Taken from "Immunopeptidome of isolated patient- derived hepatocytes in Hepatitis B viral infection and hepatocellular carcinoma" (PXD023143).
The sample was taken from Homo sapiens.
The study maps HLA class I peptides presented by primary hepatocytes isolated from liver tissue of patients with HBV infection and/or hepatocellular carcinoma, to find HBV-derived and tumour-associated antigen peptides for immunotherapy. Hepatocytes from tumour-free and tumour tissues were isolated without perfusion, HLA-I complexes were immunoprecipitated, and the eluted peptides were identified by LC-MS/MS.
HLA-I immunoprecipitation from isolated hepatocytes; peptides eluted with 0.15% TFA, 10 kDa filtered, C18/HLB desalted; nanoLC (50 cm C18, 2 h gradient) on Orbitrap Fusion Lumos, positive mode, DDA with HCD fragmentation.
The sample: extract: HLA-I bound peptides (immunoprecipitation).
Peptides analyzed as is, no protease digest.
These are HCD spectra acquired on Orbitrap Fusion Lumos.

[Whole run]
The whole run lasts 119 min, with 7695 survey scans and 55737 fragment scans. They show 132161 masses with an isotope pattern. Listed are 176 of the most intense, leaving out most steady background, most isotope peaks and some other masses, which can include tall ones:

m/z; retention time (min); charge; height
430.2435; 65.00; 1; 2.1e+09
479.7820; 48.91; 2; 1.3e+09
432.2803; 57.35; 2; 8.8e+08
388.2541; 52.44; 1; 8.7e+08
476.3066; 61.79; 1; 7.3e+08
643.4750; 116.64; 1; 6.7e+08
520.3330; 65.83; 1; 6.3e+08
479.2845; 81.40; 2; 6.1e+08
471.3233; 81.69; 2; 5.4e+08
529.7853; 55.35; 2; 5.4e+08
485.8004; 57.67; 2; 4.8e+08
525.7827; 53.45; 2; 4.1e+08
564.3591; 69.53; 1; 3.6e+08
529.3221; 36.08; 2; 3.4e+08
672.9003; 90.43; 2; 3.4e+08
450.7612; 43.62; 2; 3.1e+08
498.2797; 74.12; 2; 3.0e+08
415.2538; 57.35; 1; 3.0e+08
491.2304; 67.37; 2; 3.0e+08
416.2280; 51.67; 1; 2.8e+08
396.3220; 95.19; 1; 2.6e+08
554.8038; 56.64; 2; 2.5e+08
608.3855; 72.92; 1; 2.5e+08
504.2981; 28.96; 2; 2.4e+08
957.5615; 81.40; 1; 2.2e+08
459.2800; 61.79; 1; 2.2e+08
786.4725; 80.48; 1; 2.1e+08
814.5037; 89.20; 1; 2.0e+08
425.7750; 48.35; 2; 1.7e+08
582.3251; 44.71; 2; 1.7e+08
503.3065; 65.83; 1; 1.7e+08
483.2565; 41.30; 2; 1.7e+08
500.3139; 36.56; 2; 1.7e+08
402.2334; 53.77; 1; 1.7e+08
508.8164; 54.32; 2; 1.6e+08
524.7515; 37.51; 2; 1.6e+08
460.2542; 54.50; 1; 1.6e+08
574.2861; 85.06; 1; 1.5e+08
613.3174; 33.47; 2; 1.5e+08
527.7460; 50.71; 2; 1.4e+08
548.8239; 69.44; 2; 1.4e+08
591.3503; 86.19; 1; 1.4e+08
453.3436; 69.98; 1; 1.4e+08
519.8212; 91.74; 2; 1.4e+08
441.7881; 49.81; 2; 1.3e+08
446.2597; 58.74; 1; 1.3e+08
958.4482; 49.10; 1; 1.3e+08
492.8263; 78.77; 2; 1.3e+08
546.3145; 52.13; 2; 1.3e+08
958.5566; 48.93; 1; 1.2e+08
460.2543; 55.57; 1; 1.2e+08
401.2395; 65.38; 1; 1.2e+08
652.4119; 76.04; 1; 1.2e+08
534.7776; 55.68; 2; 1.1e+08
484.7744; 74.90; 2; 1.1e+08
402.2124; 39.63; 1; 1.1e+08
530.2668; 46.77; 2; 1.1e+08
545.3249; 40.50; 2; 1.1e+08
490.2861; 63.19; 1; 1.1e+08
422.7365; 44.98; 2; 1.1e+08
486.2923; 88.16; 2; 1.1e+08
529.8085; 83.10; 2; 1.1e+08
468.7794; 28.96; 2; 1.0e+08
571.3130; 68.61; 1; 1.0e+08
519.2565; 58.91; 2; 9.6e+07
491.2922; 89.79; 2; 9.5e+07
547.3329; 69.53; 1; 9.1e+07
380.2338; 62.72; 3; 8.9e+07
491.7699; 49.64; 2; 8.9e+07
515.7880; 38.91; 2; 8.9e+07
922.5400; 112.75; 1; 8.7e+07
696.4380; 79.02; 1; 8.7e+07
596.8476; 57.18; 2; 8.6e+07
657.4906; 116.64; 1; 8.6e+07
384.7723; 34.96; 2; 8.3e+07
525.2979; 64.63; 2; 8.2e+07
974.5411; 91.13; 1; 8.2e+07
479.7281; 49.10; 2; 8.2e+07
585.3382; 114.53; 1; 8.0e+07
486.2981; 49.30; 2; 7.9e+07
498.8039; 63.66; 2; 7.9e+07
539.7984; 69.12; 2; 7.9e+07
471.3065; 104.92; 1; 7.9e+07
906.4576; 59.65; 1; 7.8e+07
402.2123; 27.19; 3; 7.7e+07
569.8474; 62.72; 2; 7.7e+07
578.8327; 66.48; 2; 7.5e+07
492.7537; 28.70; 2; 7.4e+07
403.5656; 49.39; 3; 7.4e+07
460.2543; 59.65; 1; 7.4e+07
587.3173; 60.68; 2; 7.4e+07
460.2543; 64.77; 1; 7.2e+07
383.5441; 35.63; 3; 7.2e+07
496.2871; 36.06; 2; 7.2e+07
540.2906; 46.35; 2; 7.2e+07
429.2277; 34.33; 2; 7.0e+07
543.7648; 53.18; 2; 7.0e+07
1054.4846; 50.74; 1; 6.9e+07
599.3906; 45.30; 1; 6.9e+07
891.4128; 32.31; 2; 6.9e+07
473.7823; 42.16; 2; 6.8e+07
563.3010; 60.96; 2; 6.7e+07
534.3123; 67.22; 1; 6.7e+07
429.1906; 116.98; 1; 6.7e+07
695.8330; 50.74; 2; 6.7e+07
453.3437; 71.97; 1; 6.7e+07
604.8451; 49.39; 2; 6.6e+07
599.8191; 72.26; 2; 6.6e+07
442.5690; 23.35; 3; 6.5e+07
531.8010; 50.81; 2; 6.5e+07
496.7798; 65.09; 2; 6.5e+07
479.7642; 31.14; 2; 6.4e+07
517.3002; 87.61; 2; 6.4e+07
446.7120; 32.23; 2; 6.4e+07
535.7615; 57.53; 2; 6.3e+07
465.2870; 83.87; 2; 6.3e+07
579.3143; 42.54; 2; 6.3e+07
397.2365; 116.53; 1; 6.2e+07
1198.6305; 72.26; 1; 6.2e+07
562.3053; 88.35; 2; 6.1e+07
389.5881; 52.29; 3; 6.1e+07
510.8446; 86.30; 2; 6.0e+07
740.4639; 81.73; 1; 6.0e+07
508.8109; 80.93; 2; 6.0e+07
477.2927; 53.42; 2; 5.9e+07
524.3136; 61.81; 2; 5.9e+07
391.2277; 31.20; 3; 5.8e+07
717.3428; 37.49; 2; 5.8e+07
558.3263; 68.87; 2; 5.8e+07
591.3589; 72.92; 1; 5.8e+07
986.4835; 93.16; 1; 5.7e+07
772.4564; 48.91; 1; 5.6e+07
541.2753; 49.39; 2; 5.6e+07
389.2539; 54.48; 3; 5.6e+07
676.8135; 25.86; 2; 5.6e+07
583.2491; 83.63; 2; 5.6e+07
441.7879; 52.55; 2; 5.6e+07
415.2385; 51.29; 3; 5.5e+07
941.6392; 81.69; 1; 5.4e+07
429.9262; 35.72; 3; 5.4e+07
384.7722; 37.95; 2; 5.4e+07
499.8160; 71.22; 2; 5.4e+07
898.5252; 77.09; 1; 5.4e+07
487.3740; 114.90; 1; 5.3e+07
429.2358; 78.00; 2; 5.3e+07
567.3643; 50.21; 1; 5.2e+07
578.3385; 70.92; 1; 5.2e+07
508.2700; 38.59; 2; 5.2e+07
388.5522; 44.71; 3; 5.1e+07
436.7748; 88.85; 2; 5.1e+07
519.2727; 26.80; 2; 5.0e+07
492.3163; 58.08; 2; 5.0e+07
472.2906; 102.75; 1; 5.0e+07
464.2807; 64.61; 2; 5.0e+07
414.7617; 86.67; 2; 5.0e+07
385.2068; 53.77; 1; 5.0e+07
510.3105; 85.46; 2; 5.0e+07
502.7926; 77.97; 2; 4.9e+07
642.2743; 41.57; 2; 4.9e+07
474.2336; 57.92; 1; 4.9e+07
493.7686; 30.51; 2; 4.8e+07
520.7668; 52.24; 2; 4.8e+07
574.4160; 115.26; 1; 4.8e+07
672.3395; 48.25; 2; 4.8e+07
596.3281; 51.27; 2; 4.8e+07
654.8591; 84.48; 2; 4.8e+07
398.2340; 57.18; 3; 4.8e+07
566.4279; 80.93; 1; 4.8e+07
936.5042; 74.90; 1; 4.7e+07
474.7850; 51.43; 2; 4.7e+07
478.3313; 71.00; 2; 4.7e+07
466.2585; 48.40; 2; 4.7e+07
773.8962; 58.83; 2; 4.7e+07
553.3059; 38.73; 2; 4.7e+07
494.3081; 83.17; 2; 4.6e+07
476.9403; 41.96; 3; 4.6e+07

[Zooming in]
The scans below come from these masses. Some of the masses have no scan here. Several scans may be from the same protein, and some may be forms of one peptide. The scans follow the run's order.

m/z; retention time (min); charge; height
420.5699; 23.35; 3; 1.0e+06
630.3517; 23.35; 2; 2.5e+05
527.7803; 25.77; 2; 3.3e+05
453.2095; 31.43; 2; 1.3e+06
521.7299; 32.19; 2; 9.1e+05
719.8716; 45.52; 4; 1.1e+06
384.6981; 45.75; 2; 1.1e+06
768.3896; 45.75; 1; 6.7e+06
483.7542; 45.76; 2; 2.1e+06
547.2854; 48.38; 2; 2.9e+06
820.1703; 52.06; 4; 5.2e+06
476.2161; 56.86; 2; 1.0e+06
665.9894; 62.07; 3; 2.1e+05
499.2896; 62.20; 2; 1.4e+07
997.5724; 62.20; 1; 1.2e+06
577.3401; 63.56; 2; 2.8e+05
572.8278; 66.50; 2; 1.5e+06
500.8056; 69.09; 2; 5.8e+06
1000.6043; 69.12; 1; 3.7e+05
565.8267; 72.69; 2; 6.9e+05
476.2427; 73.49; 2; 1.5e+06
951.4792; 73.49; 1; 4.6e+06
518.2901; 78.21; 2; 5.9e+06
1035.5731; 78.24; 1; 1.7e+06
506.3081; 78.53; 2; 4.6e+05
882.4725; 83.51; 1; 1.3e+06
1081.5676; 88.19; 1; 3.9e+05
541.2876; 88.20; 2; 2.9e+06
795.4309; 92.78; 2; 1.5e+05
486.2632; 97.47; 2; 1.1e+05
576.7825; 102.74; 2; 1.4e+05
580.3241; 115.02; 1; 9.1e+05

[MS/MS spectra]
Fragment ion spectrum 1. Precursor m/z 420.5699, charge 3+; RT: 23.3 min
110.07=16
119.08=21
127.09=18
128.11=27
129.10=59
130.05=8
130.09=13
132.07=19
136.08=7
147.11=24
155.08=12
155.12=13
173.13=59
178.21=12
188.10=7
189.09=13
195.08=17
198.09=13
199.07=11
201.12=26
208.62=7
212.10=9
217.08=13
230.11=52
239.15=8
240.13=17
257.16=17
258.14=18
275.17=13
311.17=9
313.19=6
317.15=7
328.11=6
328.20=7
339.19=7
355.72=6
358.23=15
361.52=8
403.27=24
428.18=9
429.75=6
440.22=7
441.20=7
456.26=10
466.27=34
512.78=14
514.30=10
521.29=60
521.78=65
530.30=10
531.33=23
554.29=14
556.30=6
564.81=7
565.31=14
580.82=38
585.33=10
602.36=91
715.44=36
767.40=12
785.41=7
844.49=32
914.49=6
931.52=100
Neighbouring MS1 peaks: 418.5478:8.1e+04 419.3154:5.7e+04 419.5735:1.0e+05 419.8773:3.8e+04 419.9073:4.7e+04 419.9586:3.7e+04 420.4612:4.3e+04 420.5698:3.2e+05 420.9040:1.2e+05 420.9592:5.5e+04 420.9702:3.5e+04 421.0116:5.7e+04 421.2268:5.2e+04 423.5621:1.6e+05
Peptide call: VTQSEIAQKQK (99%)
From: Alpha-parvin (PARVA, Q9NVD7)
Peak labels:
129.10	y1-H2O
130.09	y1-NH3
147.11	y1
173.13	a2
189.09	internal SE-CO
199.07	internal SE-H2O
201.12	b2
212.10	internal TQ-H2O
217.08	internal SE
230.11	internal TQ
257.16	y2-H2O
258.14	y2-NH3
275.17	y2
311.17	b3-H2O
313.19	internal IAQ
317.15	internal TQS
328.20	internal AQK
358.23	y6++
403.27	y3
456.26	internal AQKQ
466.27	y8++
514.30	y4-NH3
521.29	y9-H2O++
521.78	y9-NH3++
530.30	y9++
531.33	y4
580.82	y10++
585.33	y5-NH3
602.36	y5
715.44	y6
844.49	y7
914.49	y8-NH3
931.52	y8

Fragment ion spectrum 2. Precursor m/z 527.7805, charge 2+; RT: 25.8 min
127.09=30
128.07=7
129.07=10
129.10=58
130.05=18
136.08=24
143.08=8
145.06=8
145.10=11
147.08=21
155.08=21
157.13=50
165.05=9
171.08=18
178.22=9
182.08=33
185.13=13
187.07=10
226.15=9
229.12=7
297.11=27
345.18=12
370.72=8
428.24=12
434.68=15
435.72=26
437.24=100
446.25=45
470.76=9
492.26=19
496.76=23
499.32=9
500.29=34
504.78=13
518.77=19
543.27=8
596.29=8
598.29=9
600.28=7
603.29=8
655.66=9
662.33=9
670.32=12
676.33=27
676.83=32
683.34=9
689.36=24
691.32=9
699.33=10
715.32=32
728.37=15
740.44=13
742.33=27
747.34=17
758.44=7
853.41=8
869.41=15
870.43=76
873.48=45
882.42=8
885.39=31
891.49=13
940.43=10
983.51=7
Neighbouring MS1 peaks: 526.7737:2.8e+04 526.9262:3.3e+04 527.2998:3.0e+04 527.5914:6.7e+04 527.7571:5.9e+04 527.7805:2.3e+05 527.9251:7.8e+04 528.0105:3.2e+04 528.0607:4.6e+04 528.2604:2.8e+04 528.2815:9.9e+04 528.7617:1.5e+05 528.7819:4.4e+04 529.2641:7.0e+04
Peptide call: ALKRTTSDY (99%)
From: SUMO-activating enzyme subunit 1 (SAE1, Q9UBE0)
Peak labels:
136.08	immonium Y
157.13	a2
182.08	y1
185.13	b2
297.11	y2
370.72	b7-H2O++
428.24	b8-H2O++
435.72	y7++
437.24	b8++
492.26	y8++
518.77	precursor-H2O++
740.44	b7-H2O
742.33	y6
853.41	y7-NH3
870.43	y7
873.48	b8
983.51	y8

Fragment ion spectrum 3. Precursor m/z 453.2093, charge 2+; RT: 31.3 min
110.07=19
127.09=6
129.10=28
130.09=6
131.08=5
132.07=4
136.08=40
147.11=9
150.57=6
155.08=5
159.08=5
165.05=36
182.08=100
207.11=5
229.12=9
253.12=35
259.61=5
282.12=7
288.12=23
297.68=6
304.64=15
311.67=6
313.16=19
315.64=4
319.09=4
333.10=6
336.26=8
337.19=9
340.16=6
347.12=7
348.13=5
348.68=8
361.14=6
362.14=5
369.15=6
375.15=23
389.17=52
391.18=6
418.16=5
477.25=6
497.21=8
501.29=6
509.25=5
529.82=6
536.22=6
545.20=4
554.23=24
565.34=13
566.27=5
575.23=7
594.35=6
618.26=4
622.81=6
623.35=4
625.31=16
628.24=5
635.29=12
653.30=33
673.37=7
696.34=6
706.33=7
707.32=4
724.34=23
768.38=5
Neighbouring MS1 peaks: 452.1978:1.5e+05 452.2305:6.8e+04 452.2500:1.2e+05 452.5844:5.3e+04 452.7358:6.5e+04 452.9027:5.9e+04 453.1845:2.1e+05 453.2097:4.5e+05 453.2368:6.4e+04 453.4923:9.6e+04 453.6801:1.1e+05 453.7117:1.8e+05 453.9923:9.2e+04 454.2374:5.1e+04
Peptide call: GSHSQGVAY (99%)
From: Basement membrane-specific heparan sulfate proteoglycan core protein (HSPG2, P98160)
Peak labels:
110.07	immonium H
136.08	immonium Y
182.08	y1
253.12	y2
282.12	b3
369.15	b4
497.21	b5
536.22	b6-H2O
554.23	b6
635.29	b7-H2O
653.30	b7
696.34	a8
706.33	b8-H2O
707.32	b8-NH3
724.34	b8

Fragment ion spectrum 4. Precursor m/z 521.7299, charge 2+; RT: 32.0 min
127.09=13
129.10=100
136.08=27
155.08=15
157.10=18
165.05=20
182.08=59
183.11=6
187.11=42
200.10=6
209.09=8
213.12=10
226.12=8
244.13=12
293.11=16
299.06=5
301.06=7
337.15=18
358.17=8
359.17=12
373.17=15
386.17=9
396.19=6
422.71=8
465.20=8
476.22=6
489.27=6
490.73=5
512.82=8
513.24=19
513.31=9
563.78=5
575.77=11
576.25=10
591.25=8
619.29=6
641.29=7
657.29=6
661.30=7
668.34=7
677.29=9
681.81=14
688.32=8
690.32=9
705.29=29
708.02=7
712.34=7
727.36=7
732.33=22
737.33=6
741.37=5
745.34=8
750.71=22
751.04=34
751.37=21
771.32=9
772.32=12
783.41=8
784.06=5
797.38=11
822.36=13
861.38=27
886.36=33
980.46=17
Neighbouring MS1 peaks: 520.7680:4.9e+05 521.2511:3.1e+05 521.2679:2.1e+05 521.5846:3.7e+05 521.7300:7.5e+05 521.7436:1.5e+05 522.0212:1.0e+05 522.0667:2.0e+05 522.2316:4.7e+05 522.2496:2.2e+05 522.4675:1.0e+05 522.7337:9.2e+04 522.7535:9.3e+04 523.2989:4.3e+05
Peptide call: GVNDKM[Oxidation]AEY (99%)
From: Golgi SNAP receptor complex member 1 (GOSR1, O95249)
Peak labels:
129.10	a2
136.08	immonium Y
157.10	b2
182.08	y1
293.11	y2-H2O
358.17	a4
386.17	b4
465.20	y4-CH4SO
476.22	internal KM[Oxidation]AE
657.29	y5
661.30	b6
668.34	b7-CH4SO
732.33	b7
772.32	y6
797.38	b8-CH4SO
822.36	y7-CH4SO
861.38	b8
886.36	y7

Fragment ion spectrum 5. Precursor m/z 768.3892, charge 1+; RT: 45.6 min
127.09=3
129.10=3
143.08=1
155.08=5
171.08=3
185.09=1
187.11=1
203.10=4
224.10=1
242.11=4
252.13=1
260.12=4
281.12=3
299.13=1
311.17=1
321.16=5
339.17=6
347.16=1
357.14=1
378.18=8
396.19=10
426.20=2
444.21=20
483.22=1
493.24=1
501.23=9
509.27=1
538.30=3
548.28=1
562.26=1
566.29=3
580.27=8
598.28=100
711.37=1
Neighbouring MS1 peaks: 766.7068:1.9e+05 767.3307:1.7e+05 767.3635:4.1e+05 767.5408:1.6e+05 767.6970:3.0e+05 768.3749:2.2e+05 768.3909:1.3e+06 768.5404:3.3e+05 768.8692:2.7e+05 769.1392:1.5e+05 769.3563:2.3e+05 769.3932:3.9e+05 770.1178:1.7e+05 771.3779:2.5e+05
Peptide call: GLPGSPGSP (98%)
From: Macrophage receptor MARCO (MARCO, Q9UEW3)
Peak labels:
127.09	internal PG-CO
155.08	internal PG
185.09	y2-H2O
203.10	y2
242.11	y3-H2O
260.12	y3
299.13	internal GSPG
339.17	y4-H2O
396.19	internal PGSPG
426.20	y5-H2O
444.21	y5
483.22	y6-H2O
501.23	y6
509.27	b6
538.30	a7
548.28	b7-H2O
566.29	b7
580.27	y7-H2O
598.28	y7
711.37	y8

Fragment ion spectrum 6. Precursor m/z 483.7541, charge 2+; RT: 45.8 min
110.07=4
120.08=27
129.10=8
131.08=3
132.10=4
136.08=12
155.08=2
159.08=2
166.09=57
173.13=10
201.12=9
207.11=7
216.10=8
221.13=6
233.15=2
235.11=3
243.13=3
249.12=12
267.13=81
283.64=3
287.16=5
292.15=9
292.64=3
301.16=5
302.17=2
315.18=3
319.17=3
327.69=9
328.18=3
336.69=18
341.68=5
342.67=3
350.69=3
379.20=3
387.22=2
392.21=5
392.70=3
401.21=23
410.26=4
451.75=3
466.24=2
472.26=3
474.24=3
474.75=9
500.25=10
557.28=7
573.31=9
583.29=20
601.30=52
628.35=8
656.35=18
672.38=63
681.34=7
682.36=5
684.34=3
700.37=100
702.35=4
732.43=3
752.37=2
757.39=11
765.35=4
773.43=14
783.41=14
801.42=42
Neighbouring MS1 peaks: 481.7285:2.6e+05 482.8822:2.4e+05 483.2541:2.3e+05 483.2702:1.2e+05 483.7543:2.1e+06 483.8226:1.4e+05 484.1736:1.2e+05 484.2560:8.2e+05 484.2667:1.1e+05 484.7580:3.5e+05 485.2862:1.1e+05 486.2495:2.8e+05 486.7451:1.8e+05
Peptide call: ASRGQTVTF (99%)
From: Basement membrane-specific heparan sulfate proteoglycan core protein (HSPG2, P98160)
Peak labels:
120.08	immonium F
131.08	a2
159.08	b2
166.09	y1
173.13	internal TV-CO
201.12	internal TV
249.12	y2-H2O
267.13	y2
292.15	b6-H2O++
292.64	b6-NH3++
301.16	b6++
302.17	internal TVT
315.18	b3
341.68	b7-H2O++
350.69	b7++
392.21	b8-H2O++
392.70	b8-NH3++
401.21	b8++
472.26	a5
474.75	precursor-H2O++
500.25	b5
573.31	a6
583.29	b6-H2O
601.30	b6
672.38	a7
682.36	b7-H2O
700.37	b7
773.43	a8
783.41	b8-H2O
801.42	b8

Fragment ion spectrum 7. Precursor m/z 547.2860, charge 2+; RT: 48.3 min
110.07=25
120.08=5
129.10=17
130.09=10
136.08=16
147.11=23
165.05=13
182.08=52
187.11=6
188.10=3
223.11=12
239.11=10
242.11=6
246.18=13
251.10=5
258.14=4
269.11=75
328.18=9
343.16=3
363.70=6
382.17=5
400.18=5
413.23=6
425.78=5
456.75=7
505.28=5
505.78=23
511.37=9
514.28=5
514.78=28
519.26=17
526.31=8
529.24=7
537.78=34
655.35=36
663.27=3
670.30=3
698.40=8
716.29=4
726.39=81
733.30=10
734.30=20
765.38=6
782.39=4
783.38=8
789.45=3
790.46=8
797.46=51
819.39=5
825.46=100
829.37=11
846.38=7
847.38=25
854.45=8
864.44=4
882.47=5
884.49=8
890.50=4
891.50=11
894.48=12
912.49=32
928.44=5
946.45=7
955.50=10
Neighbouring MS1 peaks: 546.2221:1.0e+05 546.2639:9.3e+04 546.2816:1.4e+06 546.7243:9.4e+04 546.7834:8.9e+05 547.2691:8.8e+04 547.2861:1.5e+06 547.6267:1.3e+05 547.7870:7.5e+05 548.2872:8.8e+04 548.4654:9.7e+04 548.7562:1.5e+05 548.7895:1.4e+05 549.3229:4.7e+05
Peptide call: RQQLEAVSY (99%)
From: Renalase (RNLS, Q5VYX0)
Peak labels:
136.08	immonium Y
182.08	y1
187.11	internal VS
251.10	y2-H2O
258.14	internal AVS
269.11	y2
328.18	b5++
363.70	b6++
413.23	b3
456.75	b8++
526.31	b4
655.35	b5
698.40	a6
726.39	b6
797.46	a7
825.46	b7
884.49	a8
894.48	b8-H2O
912.49	b8

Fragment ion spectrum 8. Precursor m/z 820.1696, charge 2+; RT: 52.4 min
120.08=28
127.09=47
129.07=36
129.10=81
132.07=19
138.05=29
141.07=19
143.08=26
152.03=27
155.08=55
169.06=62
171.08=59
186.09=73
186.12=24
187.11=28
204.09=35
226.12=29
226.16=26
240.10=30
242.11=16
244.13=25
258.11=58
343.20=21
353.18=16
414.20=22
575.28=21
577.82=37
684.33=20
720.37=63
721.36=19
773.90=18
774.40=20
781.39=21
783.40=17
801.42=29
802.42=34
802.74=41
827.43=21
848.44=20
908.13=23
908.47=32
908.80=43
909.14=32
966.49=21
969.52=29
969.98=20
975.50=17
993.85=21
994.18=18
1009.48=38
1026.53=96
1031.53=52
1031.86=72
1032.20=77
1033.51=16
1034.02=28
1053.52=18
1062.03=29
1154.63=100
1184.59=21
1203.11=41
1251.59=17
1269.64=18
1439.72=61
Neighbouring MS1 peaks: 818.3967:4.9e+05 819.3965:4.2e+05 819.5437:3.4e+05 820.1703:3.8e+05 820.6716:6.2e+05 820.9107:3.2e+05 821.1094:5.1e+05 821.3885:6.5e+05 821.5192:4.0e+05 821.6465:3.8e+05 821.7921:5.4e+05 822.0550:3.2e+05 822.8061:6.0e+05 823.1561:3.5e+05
Peptide call: unidentified

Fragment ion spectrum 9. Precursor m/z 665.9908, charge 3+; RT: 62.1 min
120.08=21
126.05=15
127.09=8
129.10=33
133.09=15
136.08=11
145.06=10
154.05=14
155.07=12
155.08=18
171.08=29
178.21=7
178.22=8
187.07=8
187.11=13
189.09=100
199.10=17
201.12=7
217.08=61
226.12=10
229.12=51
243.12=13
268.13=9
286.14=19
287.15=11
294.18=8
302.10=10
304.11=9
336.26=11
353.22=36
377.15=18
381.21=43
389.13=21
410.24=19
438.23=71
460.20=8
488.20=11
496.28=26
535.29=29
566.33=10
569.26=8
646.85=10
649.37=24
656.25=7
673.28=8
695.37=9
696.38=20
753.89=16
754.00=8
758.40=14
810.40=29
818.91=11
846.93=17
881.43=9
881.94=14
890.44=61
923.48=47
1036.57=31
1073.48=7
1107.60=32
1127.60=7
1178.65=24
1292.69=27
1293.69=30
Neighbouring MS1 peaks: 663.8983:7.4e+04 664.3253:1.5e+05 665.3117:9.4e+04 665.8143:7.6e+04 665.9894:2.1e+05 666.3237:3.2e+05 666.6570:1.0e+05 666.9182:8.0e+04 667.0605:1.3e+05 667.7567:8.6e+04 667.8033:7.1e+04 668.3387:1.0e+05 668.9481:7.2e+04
Peptide call: no reliable match

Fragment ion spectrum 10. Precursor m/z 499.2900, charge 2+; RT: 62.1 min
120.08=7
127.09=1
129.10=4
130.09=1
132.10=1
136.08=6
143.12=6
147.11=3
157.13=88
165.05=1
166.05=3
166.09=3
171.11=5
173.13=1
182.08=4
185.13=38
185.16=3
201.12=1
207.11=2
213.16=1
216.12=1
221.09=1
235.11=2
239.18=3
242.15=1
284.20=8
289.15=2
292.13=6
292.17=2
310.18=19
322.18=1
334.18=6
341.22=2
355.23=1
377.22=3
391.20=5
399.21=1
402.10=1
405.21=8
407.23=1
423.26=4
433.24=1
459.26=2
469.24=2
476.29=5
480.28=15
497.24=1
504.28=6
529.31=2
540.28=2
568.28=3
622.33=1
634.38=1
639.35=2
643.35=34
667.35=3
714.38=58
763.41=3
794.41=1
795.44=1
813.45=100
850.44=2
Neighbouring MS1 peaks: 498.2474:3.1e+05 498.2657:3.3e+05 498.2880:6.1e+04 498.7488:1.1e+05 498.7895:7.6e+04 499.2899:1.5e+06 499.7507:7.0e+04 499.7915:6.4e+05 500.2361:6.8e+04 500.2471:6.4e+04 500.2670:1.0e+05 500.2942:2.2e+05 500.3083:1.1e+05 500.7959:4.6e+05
Peptide call: AIVAYGLYK (99%)
From: HIG1 domain family member 1A, mitochondrial (HIGD1A, Q9Y241)
Peak labels:
129.10	y1-H2O
130.09	y1-NH3
136.08	immonium Y
143.12	internal VA-CO
147.11	y1
157.13	a2
171.11	internal VA
185.13	b2
185.16	internal IV-CO
207.11	internal AY-CO
213.16	internal IV
221.09	internal YG
235.11	internal AY
284.20	b3
292.13	internal AYG
292.17	y2-H2O
310.18	y2
322.18	y5++
334.18	internal VAY
355.23	b4
391.20	internal VAYG
405.21	internal AYGL
407.23	y7++
423.26	y3
480.28	y4
497.24	internal YGLY
643.35	y5
714.38	y6
813.45	y7

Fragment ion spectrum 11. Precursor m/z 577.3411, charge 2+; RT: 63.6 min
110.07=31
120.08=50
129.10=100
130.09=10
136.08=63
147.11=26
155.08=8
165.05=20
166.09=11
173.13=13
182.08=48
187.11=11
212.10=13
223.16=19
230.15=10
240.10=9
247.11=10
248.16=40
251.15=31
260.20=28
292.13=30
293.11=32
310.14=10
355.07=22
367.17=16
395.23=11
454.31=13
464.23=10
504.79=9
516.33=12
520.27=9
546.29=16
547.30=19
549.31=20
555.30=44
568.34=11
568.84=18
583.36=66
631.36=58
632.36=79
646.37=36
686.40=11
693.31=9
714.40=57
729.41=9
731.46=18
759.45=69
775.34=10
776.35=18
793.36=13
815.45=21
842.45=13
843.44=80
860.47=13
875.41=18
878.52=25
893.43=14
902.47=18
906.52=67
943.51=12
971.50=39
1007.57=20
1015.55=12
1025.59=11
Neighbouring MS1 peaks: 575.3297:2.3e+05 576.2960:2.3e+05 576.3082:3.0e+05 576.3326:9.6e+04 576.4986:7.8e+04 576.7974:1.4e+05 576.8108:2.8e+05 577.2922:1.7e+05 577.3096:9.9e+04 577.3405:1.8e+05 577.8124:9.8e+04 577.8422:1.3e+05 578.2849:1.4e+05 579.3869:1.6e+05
Peptide call: RVLYNLFTK (99%)
From: Alpha-parvin (PARVA, Q9NVD7) (or a close relative)
Peak labels:
120.08	immonium F
129.10	y1-H2O
130.09	y1-NH3
136.08	immonium Y
147.11	y1
230.15	y2-H2O
248.16	y2
395.23	y3
568.34	precursor-H2O++
646.37	b5
731.46	a6
759.45	b6
878.52	a7
906.52	b7
1007.57	b8

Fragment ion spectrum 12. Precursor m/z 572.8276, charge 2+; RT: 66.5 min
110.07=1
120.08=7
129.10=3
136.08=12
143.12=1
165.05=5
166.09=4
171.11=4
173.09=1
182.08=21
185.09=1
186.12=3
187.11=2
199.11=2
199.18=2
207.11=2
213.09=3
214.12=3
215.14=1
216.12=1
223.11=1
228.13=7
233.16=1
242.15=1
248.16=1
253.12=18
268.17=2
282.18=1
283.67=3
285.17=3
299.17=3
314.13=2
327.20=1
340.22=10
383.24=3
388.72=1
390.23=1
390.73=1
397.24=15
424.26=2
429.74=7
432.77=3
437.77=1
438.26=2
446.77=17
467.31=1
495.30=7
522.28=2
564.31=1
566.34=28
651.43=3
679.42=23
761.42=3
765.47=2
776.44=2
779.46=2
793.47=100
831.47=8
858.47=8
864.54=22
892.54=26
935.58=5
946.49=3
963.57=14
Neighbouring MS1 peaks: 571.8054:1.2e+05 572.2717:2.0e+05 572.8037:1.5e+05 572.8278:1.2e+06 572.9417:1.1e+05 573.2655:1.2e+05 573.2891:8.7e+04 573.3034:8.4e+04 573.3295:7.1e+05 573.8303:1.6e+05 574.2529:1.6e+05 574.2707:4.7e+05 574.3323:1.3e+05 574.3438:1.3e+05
Peptide call: RQPLALNVAY (99%)
From: Interleukin enhancer-binding factor 2 (ILF2, Q12905)
Peak labels:
136.08	immonium Y
143.12	internal VA-CO
171.11	internal VA
182.08	y1
186.12	internal NV-CO
214.12	internal NV
228.13	internal LN
253.12	y2
282.18	internal PLA
283.67	b5++
285.17	b2
299.17	internal ALN
327.20	internal LNV
340.22	b6++
388.72	b7-NH3++
397.24	b7++
437.77	b8-H2O++
438.26	b8-NH3++
446.77	b8++
467.31	a4
495.30	b4
564.31	precursor-NH3++
566.34	b5
651.43	a6
679.42	b6
765.47	a7
776.44	b7-NH3
793.47	b7
864.54	a8
892.54	b8
935.58	a9
963.57	b9

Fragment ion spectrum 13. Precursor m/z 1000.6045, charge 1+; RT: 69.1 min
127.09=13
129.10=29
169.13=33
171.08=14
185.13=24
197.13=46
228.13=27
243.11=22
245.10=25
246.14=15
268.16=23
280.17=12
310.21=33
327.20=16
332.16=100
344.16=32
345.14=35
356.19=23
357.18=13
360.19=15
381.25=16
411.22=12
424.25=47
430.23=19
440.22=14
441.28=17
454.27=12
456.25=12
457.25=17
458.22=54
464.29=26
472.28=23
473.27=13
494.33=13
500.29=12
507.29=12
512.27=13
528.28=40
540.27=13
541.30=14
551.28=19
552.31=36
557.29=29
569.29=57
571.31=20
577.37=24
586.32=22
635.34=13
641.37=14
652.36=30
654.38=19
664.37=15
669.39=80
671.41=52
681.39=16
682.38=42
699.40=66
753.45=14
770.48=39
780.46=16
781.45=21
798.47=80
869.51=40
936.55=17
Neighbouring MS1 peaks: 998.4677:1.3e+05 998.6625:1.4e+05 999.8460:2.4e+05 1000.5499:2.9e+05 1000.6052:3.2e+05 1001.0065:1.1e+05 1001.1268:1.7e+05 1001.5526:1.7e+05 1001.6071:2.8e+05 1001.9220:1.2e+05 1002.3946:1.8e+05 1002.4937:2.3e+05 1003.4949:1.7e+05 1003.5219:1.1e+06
Peptide call: KLTENLVAL (99%)
From: Cyclin-dependent kinase 18 (CDK18, Q07002) (or a close relative)
Peak labels:
327.20	internal NLV
345.14	internal TEN
357.18	internal ENL
454.27	b4-H2O
456.25	internal ENLV
458.22	internal LTEN
472.28	b4
569.29	b5-NH3
586.32	b5
671.41	a6
681.39	b6-H2O
682.38	b6-NH3
699.40	b6
780.46	b7-H2O
781.45	b7-NH3
798.47	b7
869.51	b8
Probable second peptide in the scan: ALM[Oxidation]PVLNQV/1 at m/z 1000.55, with b2 185.13, y2 246.14, b3 332.16, y3 360.19, y4 473.27, b5 528.28, b6 641.37, y6 669.39

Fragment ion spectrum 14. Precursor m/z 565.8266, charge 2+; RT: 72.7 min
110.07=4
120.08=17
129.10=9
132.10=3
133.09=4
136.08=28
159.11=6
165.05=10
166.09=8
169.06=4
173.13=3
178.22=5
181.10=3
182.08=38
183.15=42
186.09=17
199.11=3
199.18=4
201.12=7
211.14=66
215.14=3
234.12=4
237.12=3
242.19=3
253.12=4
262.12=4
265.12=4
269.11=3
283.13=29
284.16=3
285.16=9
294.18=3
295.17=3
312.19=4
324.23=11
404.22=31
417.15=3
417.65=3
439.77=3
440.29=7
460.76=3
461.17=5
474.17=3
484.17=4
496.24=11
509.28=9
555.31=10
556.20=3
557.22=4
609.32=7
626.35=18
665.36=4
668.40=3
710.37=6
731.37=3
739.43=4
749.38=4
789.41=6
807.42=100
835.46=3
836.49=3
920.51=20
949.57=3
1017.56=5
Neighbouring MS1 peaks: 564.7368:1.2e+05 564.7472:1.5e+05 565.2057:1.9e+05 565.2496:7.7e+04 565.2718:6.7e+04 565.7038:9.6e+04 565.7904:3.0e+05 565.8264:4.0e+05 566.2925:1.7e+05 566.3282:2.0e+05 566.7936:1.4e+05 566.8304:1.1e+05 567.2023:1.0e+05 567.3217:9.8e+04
Peptide call: LPLPTIKDAY (99%)
From: Basement membrane-specific heparan sulfate proteoglycan core protein (HSPG2, P98160)
Peak labels:
136.08	immonium Y
181.10	internal PT-H2O
182.08	y1
183.15	a2
199.11	internal PT
211.14	b2
215.14	internal TI
242.19	internal IK
253.12	y2
294.18	internal LPT-H2O
312.19	internal LPT
324.23	b3
404.22	y7++
439.77	b8++
440.29	internal PTIK
460.76	y8++
496.24	y4
509.28	y9++
555.31	internal PTIKD
609.32	y5
626.35	internal PTIKDA
710.37	y6
789.41	y7-H2O
807.42	y7
920.51	y8
949.57	b9
1017.56	y9

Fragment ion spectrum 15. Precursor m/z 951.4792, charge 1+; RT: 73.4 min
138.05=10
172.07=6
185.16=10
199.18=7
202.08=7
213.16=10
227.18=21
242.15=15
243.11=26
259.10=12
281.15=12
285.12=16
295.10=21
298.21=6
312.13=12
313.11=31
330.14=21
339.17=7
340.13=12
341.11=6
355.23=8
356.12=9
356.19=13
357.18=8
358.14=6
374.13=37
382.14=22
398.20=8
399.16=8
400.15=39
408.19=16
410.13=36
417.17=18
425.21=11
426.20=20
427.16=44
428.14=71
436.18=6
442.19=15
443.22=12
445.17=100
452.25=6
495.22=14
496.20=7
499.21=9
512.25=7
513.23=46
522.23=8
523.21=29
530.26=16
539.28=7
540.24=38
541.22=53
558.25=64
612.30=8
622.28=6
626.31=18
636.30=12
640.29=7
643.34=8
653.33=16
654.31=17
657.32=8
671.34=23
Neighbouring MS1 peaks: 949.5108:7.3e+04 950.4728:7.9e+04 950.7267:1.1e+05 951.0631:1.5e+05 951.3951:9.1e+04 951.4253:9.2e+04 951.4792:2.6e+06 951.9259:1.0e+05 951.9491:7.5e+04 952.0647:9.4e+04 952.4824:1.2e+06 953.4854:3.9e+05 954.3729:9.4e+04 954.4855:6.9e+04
Peptide call: DSNGAILVY (99%)
From: Ras-related protein Rab-21 (RAB21, Q9UL25)
Peak labels:
172.07	internal NG
185.16	internal LV-CO
199.18	internal IL-CO
202.08	internal SN
213.16	internal LV
227.18	internal IL
242.15	internal GAI
243.11	internal NGA
259.10	internal SNG
281.15	y2
298.21	internal AIL
330.14	internal SNGA
355.23	internal GAIL
356.12	b4-H2O
356.19	internal NGAI
374.13	b4
417.17	a5
427.16	b5-H2O
428.14	b5-NH3
445.17	b5
530.26	a6
540.24	b6-H2O
541.22	b6-NH3
558.25	b6
643.34	a7
653.33	b7-H2O
654.31	b7-NH3
671.34	b7

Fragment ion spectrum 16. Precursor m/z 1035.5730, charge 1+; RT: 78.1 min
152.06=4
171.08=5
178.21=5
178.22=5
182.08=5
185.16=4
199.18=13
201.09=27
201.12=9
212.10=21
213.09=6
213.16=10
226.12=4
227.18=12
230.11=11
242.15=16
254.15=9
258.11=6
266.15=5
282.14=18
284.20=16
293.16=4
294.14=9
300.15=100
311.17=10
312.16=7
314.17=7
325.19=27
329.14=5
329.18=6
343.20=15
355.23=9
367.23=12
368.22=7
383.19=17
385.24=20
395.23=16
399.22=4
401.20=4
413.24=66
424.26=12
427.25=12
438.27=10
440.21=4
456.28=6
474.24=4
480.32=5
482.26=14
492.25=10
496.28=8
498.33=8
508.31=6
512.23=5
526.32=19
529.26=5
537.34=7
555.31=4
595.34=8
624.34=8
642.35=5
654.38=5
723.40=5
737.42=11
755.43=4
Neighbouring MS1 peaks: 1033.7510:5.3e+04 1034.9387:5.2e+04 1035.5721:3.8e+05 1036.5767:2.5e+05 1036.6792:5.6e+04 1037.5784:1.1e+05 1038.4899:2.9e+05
Peptide call: EAVLIQTVY (99%)
From: Basement membrane-specific heparan sulfate proteoglycan core protein (HSPG2, P98160)
Peak labels:
182.08	y1
201.09	b2
284.20	internal AVL
300.15	b3
311.17	internal QTV-H2O
325.19	internal IQT-H2O
329.18	internal QTV
343.20	internal IQT
355.23	internal LIQ
385.24	a4
395.23	b4-H2O
413.24	b4
456.28	internal LIQT
492.25	y4-H2O
498.33	a5
508.31	b5-H2O
526.32	b5
654.38	b6
737.42	b7-H2O
755.43	b7

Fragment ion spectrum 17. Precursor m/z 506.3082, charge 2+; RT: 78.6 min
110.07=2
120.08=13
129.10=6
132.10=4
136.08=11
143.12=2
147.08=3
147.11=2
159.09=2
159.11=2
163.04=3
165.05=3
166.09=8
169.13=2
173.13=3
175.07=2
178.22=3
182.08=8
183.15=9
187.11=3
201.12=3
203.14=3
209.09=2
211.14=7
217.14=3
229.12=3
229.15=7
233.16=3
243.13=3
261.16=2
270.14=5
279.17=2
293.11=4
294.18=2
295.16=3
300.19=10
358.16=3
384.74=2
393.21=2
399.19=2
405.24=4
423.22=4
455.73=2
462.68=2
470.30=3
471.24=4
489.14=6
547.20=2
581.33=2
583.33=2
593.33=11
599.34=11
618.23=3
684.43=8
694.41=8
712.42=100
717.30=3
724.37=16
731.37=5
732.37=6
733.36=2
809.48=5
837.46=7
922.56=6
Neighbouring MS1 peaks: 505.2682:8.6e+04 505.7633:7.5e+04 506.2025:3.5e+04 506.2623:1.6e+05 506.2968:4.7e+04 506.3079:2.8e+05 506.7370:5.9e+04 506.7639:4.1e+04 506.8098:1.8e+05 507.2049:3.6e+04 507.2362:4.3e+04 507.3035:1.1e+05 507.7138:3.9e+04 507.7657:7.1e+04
Peptide call: KLLDELPIA (99%)
From: Ankyrin repeat and SOCS box protein 7 (ASB7, Q9H672)
Peak labels:
203.14	y2
300.19	y3
358.16	internal LDE
405.24	b7++
470.30	b4
471.24	internal LLDE
581.33	b5-H2O
599.34	b5
684.43	a6
694.41	b6-H2O
712.42	b6
809.48	b7
922.56	b8

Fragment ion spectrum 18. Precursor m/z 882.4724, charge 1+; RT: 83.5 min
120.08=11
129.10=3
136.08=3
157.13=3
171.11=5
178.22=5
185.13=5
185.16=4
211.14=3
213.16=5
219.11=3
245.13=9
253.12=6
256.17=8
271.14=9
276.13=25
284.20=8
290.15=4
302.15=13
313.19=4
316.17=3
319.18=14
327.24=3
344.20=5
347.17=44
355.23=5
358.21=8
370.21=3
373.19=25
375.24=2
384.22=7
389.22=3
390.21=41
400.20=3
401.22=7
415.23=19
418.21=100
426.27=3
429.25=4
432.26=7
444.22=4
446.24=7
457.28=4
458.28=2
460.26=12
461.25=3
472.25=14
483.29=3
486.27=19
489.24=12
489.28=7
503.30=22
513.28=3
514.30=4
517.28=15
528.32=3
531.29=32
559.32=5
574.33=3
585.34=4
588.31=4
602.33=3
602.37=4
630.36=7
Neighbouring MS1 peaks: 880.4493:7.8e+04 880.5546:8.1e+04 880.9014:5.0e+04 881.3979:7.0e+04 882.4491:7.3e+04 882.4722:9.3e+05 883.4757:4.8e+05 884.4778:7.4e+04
Peptide call: AGFAAIVAY (98%)
From: HIG1 domain family member 1A, mitochondrial (HIGD1A, Q9Y241)
Peak labels:
120.08	immonium F
136.08	immonium Y
253.12	y2
256.17	internal AAI
276.13	b3
284.20	internal AIV
290.15	internal FAA
319.18	a4
347.17	b4
355.23	internal AAIV
390.21	a5
400.20	b5-H2O
418.21	b5
503.30	a6
513.28	b6-H2O
531.29	b6
602.37	a7
630.36	b7

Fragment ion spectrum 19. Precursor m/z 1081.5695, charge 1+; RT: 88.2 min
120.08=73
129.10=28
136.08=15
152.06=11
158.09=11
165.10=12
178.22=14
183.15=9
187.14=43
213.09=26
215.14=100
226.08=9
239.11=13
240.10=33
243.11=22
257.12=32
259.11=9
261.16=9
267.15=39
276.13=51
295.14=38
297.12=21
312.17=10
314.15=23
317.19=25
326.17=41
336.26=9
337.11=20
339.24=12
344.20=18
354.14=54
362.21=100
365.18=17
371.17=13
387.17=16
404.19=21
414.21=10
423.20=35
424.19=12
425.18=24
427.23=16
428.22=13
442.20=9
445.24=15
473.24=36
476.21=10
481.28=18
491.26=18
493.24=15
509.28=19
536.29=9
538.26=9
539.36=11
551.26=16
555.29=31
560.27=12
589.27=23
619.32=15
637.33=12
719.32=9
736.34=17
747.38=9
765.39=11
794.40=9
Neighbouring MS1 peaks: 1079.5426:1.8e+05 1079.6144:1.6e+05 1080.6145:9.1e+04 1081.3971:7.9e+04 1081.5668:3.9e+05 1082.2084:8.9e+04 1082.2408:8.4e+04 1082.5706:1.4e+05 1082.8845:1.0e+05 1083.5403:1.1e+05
Peptide call: TLFFQQNAL (99%)
From: Tyrosine-protein phosphatase non-receptor type 2 (PTPN2, P17706)
Peak labels:
120.08	immonium F
187.14	a2
215.14	b2
314.15	internal QNA
317.19	y3
362.21	b3
371.17	internal QQN
404.19	internal FQQ
423.20	internal FFQ
427.23	y4-H2O
428.22	y4-NH3
442.20	internal QQNA
445.24	y4
481.28	a4
491.26	b4-H2O
509.28	b4
536.29	internal LFFQ
551.26	internal FFQQ
619.32	b5-H2O
637.33	b5
747.38	b6-H2O
765.39	b6

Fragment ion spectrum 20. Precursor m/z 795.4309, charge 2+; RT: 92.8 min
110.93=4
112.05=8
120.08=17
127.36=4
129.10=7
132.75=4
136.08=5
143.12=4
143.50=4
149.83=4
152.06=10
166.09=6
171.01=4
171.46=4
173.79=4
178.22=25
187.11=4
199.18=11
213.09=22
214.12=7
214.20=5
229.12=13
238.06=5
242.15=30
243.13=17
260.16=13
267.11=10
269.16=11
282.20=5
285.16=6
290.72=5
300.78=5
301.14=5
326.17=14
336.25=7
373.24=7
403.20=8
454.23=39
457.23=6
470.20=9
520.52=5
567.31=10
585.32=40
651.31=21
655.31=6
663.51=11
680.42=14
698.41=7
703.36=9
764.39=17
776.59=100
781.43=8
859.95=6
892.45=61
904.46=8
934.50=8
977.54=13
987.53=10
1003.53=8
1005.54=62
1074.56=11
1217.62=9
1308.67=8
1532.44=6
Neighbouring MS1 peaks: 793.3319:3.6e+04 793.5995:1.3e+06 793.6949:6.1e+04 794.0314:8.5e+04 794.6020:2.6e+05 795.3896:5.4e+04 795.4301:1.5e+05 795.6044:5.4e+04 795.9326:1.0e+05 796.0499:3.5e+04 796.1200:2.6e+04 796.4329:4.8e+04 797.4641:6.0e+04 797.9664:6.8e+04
Peptide call: HELAAELQIPDLQL (99%)
From: Glycerate kinase (GLYCTK, Q8IVS8)
Peak labels:
242.15	y2-H2O
243.13	y2-NH3
260.16	y2
267.11	b2
326.17	internal IPD
373.24	y3
454.23	internal QIPD
567.31	y5-H2O
585.32	y5
651.31	b6
698.41	y6
764.39	b7
892.45	b8
977.54	a9
987.53	b9-H2O
1005.54	b9
1217.62	b11

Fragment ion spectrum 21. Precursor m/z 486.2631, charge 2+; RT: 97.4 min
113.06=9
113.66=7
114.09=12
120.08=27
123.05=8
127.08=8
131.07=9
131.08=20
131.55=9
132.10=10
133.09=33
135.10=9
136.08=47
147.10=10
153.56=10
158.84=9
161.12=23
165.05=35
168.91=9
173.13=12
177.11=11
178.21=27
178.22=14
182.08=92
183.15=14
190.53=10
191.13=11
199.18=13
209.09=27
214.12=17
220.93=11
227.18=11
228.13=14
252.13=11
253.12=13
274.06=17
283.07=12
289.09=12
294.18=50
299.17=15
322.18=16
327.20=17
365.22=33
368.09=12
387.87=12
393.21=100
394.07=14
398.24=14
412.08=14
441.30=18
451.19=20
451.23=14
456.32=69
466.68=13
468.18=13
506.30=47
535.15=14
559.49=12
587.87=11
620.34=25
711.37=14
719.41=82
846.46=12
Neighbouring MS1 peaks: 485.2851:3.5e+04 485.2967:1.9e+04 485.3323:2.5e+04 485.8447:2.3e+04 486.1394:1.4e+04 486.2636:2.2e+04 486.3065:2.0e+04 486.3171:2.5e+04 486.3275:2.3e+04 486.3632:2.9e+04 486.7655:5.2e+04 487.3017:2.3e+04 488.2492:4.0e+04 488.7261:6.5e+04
Relative to scan 12, the neutral mass is about 173.13 Da lighter. Recurring here: that scan's y1 and y2. Moved by the same mass: scan 12's b4 to 322.18 (b3 here), b5 to 393.21 (b4 here), b6 to 506.30 (b5 here), b7 to 620.34 (b6 here), b8 to 719.41 (b7 here).
Peptide call: [Gln->pyro-Glu]-QPLALNVAY (99%)
From: Interleukin enhancer-binding factor 2 (ILF2, Q12905)
Peak labels:
136.08	immonium Y
182.08	y1
209.09	b2
253.12	y2
294.18	a3
299.17	internal ALN
322.18	b3
327.20	internal LNV
365.22	a4
393.21	b4
398.24	internal ALNV
506.30	b5
620.34	b6
719.41	b7

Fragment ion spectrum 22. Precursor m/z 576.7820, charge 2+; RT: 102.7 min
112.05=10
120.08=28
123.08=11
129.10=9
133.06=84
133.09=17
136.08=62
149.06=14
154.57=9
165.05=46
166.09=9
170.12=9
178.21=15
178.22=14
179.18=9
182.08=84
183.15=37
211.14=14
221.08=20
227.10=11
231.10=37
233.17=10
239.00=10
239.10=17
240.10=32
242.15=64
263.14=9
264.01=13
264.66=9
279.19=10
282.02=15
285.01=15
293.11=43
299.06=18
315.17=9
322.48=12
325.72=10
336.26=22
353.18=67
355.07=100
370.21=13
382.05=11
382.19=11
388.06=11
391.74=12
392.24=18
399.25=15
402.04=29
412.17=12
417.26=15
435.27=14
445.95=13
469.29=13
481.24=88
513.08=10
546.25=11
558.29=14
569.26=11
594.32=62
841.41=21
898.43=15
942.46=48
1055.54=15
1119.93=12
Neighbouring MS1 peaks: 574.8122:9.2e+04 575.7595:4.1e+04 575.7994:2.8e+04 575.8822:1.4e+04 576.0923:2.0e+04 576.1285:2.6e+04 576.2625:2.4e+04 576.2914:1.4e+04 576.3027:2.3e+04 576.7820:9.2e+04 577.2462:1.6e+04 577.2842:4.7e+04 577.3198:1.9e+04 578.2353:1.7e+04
Peptide call: [Gln->pyro-Glu]-QQLQLFTEY (99%)
From: Atlastin-3 (ATL3, Q6DD88)
Peak labels:
120.08	immonium F
136.08	immonium Y
182.08	y1
240.10	b2
293.11	y2-H2O
353.18	b3
370.21	internal QLQ
412.17	y3
481.24	b4
594.32	b5

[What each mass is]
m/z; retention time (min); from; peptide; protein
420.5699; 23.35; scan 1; VTQSEIAQKQK; PARVA
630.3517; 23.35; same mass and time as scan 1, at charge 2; VTQSEIAQKQK; PARVA
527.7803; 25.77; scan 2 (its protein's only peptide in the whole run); ALKRTTSDY; SAE1 (rests on one peptide)
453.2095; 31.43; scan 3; GSHSQGVAY; HSPG2
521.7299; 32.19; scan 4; GVNDKM[Oxidation]AEY; GOSR1
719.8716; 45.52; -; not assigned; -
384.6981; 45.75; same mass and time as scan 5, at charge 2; GLPGSPGSP; MARCO
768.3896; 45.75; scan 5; GLPGSPGSP; MARCO
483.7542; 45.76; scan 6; ASRGQTVTF; HSPG2
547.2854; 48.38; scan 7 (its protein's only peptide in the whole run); RQQLEAVSY; RNLS (rests on one peptide)
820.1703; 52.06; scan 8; not assigned; -
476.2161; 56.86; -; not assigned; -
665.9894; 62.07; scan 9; not assigned; -
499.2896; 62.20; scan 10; AIVAYGLYK; HIGD1A
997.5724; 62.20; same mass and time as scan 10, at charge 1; AIVAYGLYK; HIGD1A
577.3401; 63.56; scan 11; RVLYNLFTK; PARVA (or a close relative)
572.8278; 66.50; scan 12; RQPLALNVAY; ILF2
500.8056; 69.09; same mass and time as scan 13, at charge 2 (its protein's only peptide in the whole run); KLTENLVAL; CDK18 (or a close relative) (rests on one peptide)
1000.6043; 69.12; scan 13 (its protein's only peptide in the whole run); KLTENLVAL; CDK18 (or a close relative) (rests on one peptide)
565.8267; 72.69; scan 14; LPLPTIKDAY; HSPG2
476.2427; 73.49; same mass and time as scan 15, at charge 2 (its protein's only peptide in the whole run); DSNGAILVY; RAB21 (rests on one peptide)
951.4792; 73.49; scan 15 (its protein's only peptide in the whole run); DSNGAILVY; RAB21 (rests on one peptide)
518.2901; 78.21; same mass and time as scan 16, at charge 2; EAVLIQTVY; HSPG2
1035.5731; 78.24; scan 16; EAVLIQTVY; HSPG2
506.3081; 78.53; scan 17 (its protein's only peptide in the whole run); KLLDELPIA; ASB7 (rests on one peptide)
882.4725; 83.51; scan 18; AGFAAIVAY; HIGD1A
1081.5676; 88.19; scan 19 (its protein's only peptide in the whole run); TLFFQQNAL; PTPN2 (rests on one peptide)
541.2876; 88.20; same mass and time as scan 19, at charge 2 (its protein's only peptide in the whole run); TLFFQQNAL; PTPN2 (rests on one peptide)
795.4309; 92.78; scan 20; HELAAELQIPDLQL; GLYCTK
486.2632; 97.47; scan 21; [Gln->pyro-Glu]-QPLALNVAY; ILF2
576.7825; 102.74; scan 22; [Gln->pyro-Glu]-QQLQLFTEY; ATL3
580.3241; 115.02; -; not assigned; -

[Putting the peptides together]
- Scans 1 and 11: 2 peptides of Alpha-parvin (PARVA, Q9NVD7). These scans cover residues 146-156 and 359-367 of its 372 residues. 1 of the peptides could also come from a close relative.
- Scans 3, 6, 14 and 16: 4 peptides of Basement membrane-specific heparan sulfate proteoglycan core protein (HSPG2, P98160). These scans cover residues 418-426, 690-698, 2526-2534 and 3674-3683 of its 4391 residues.
- Scans 10 and 18: 2 peptides of HIG1 domain family member 1A, mitochondrial (HIGD1A, Q9Y241). These scans cover residues 35-47 of its 93 residues.
- Scans 12 and 21: 2 peptides of Interleukin enhancer-binding factor 2 (ILF2, Q12905). These scans cover residues 259-268 of its 390 residues.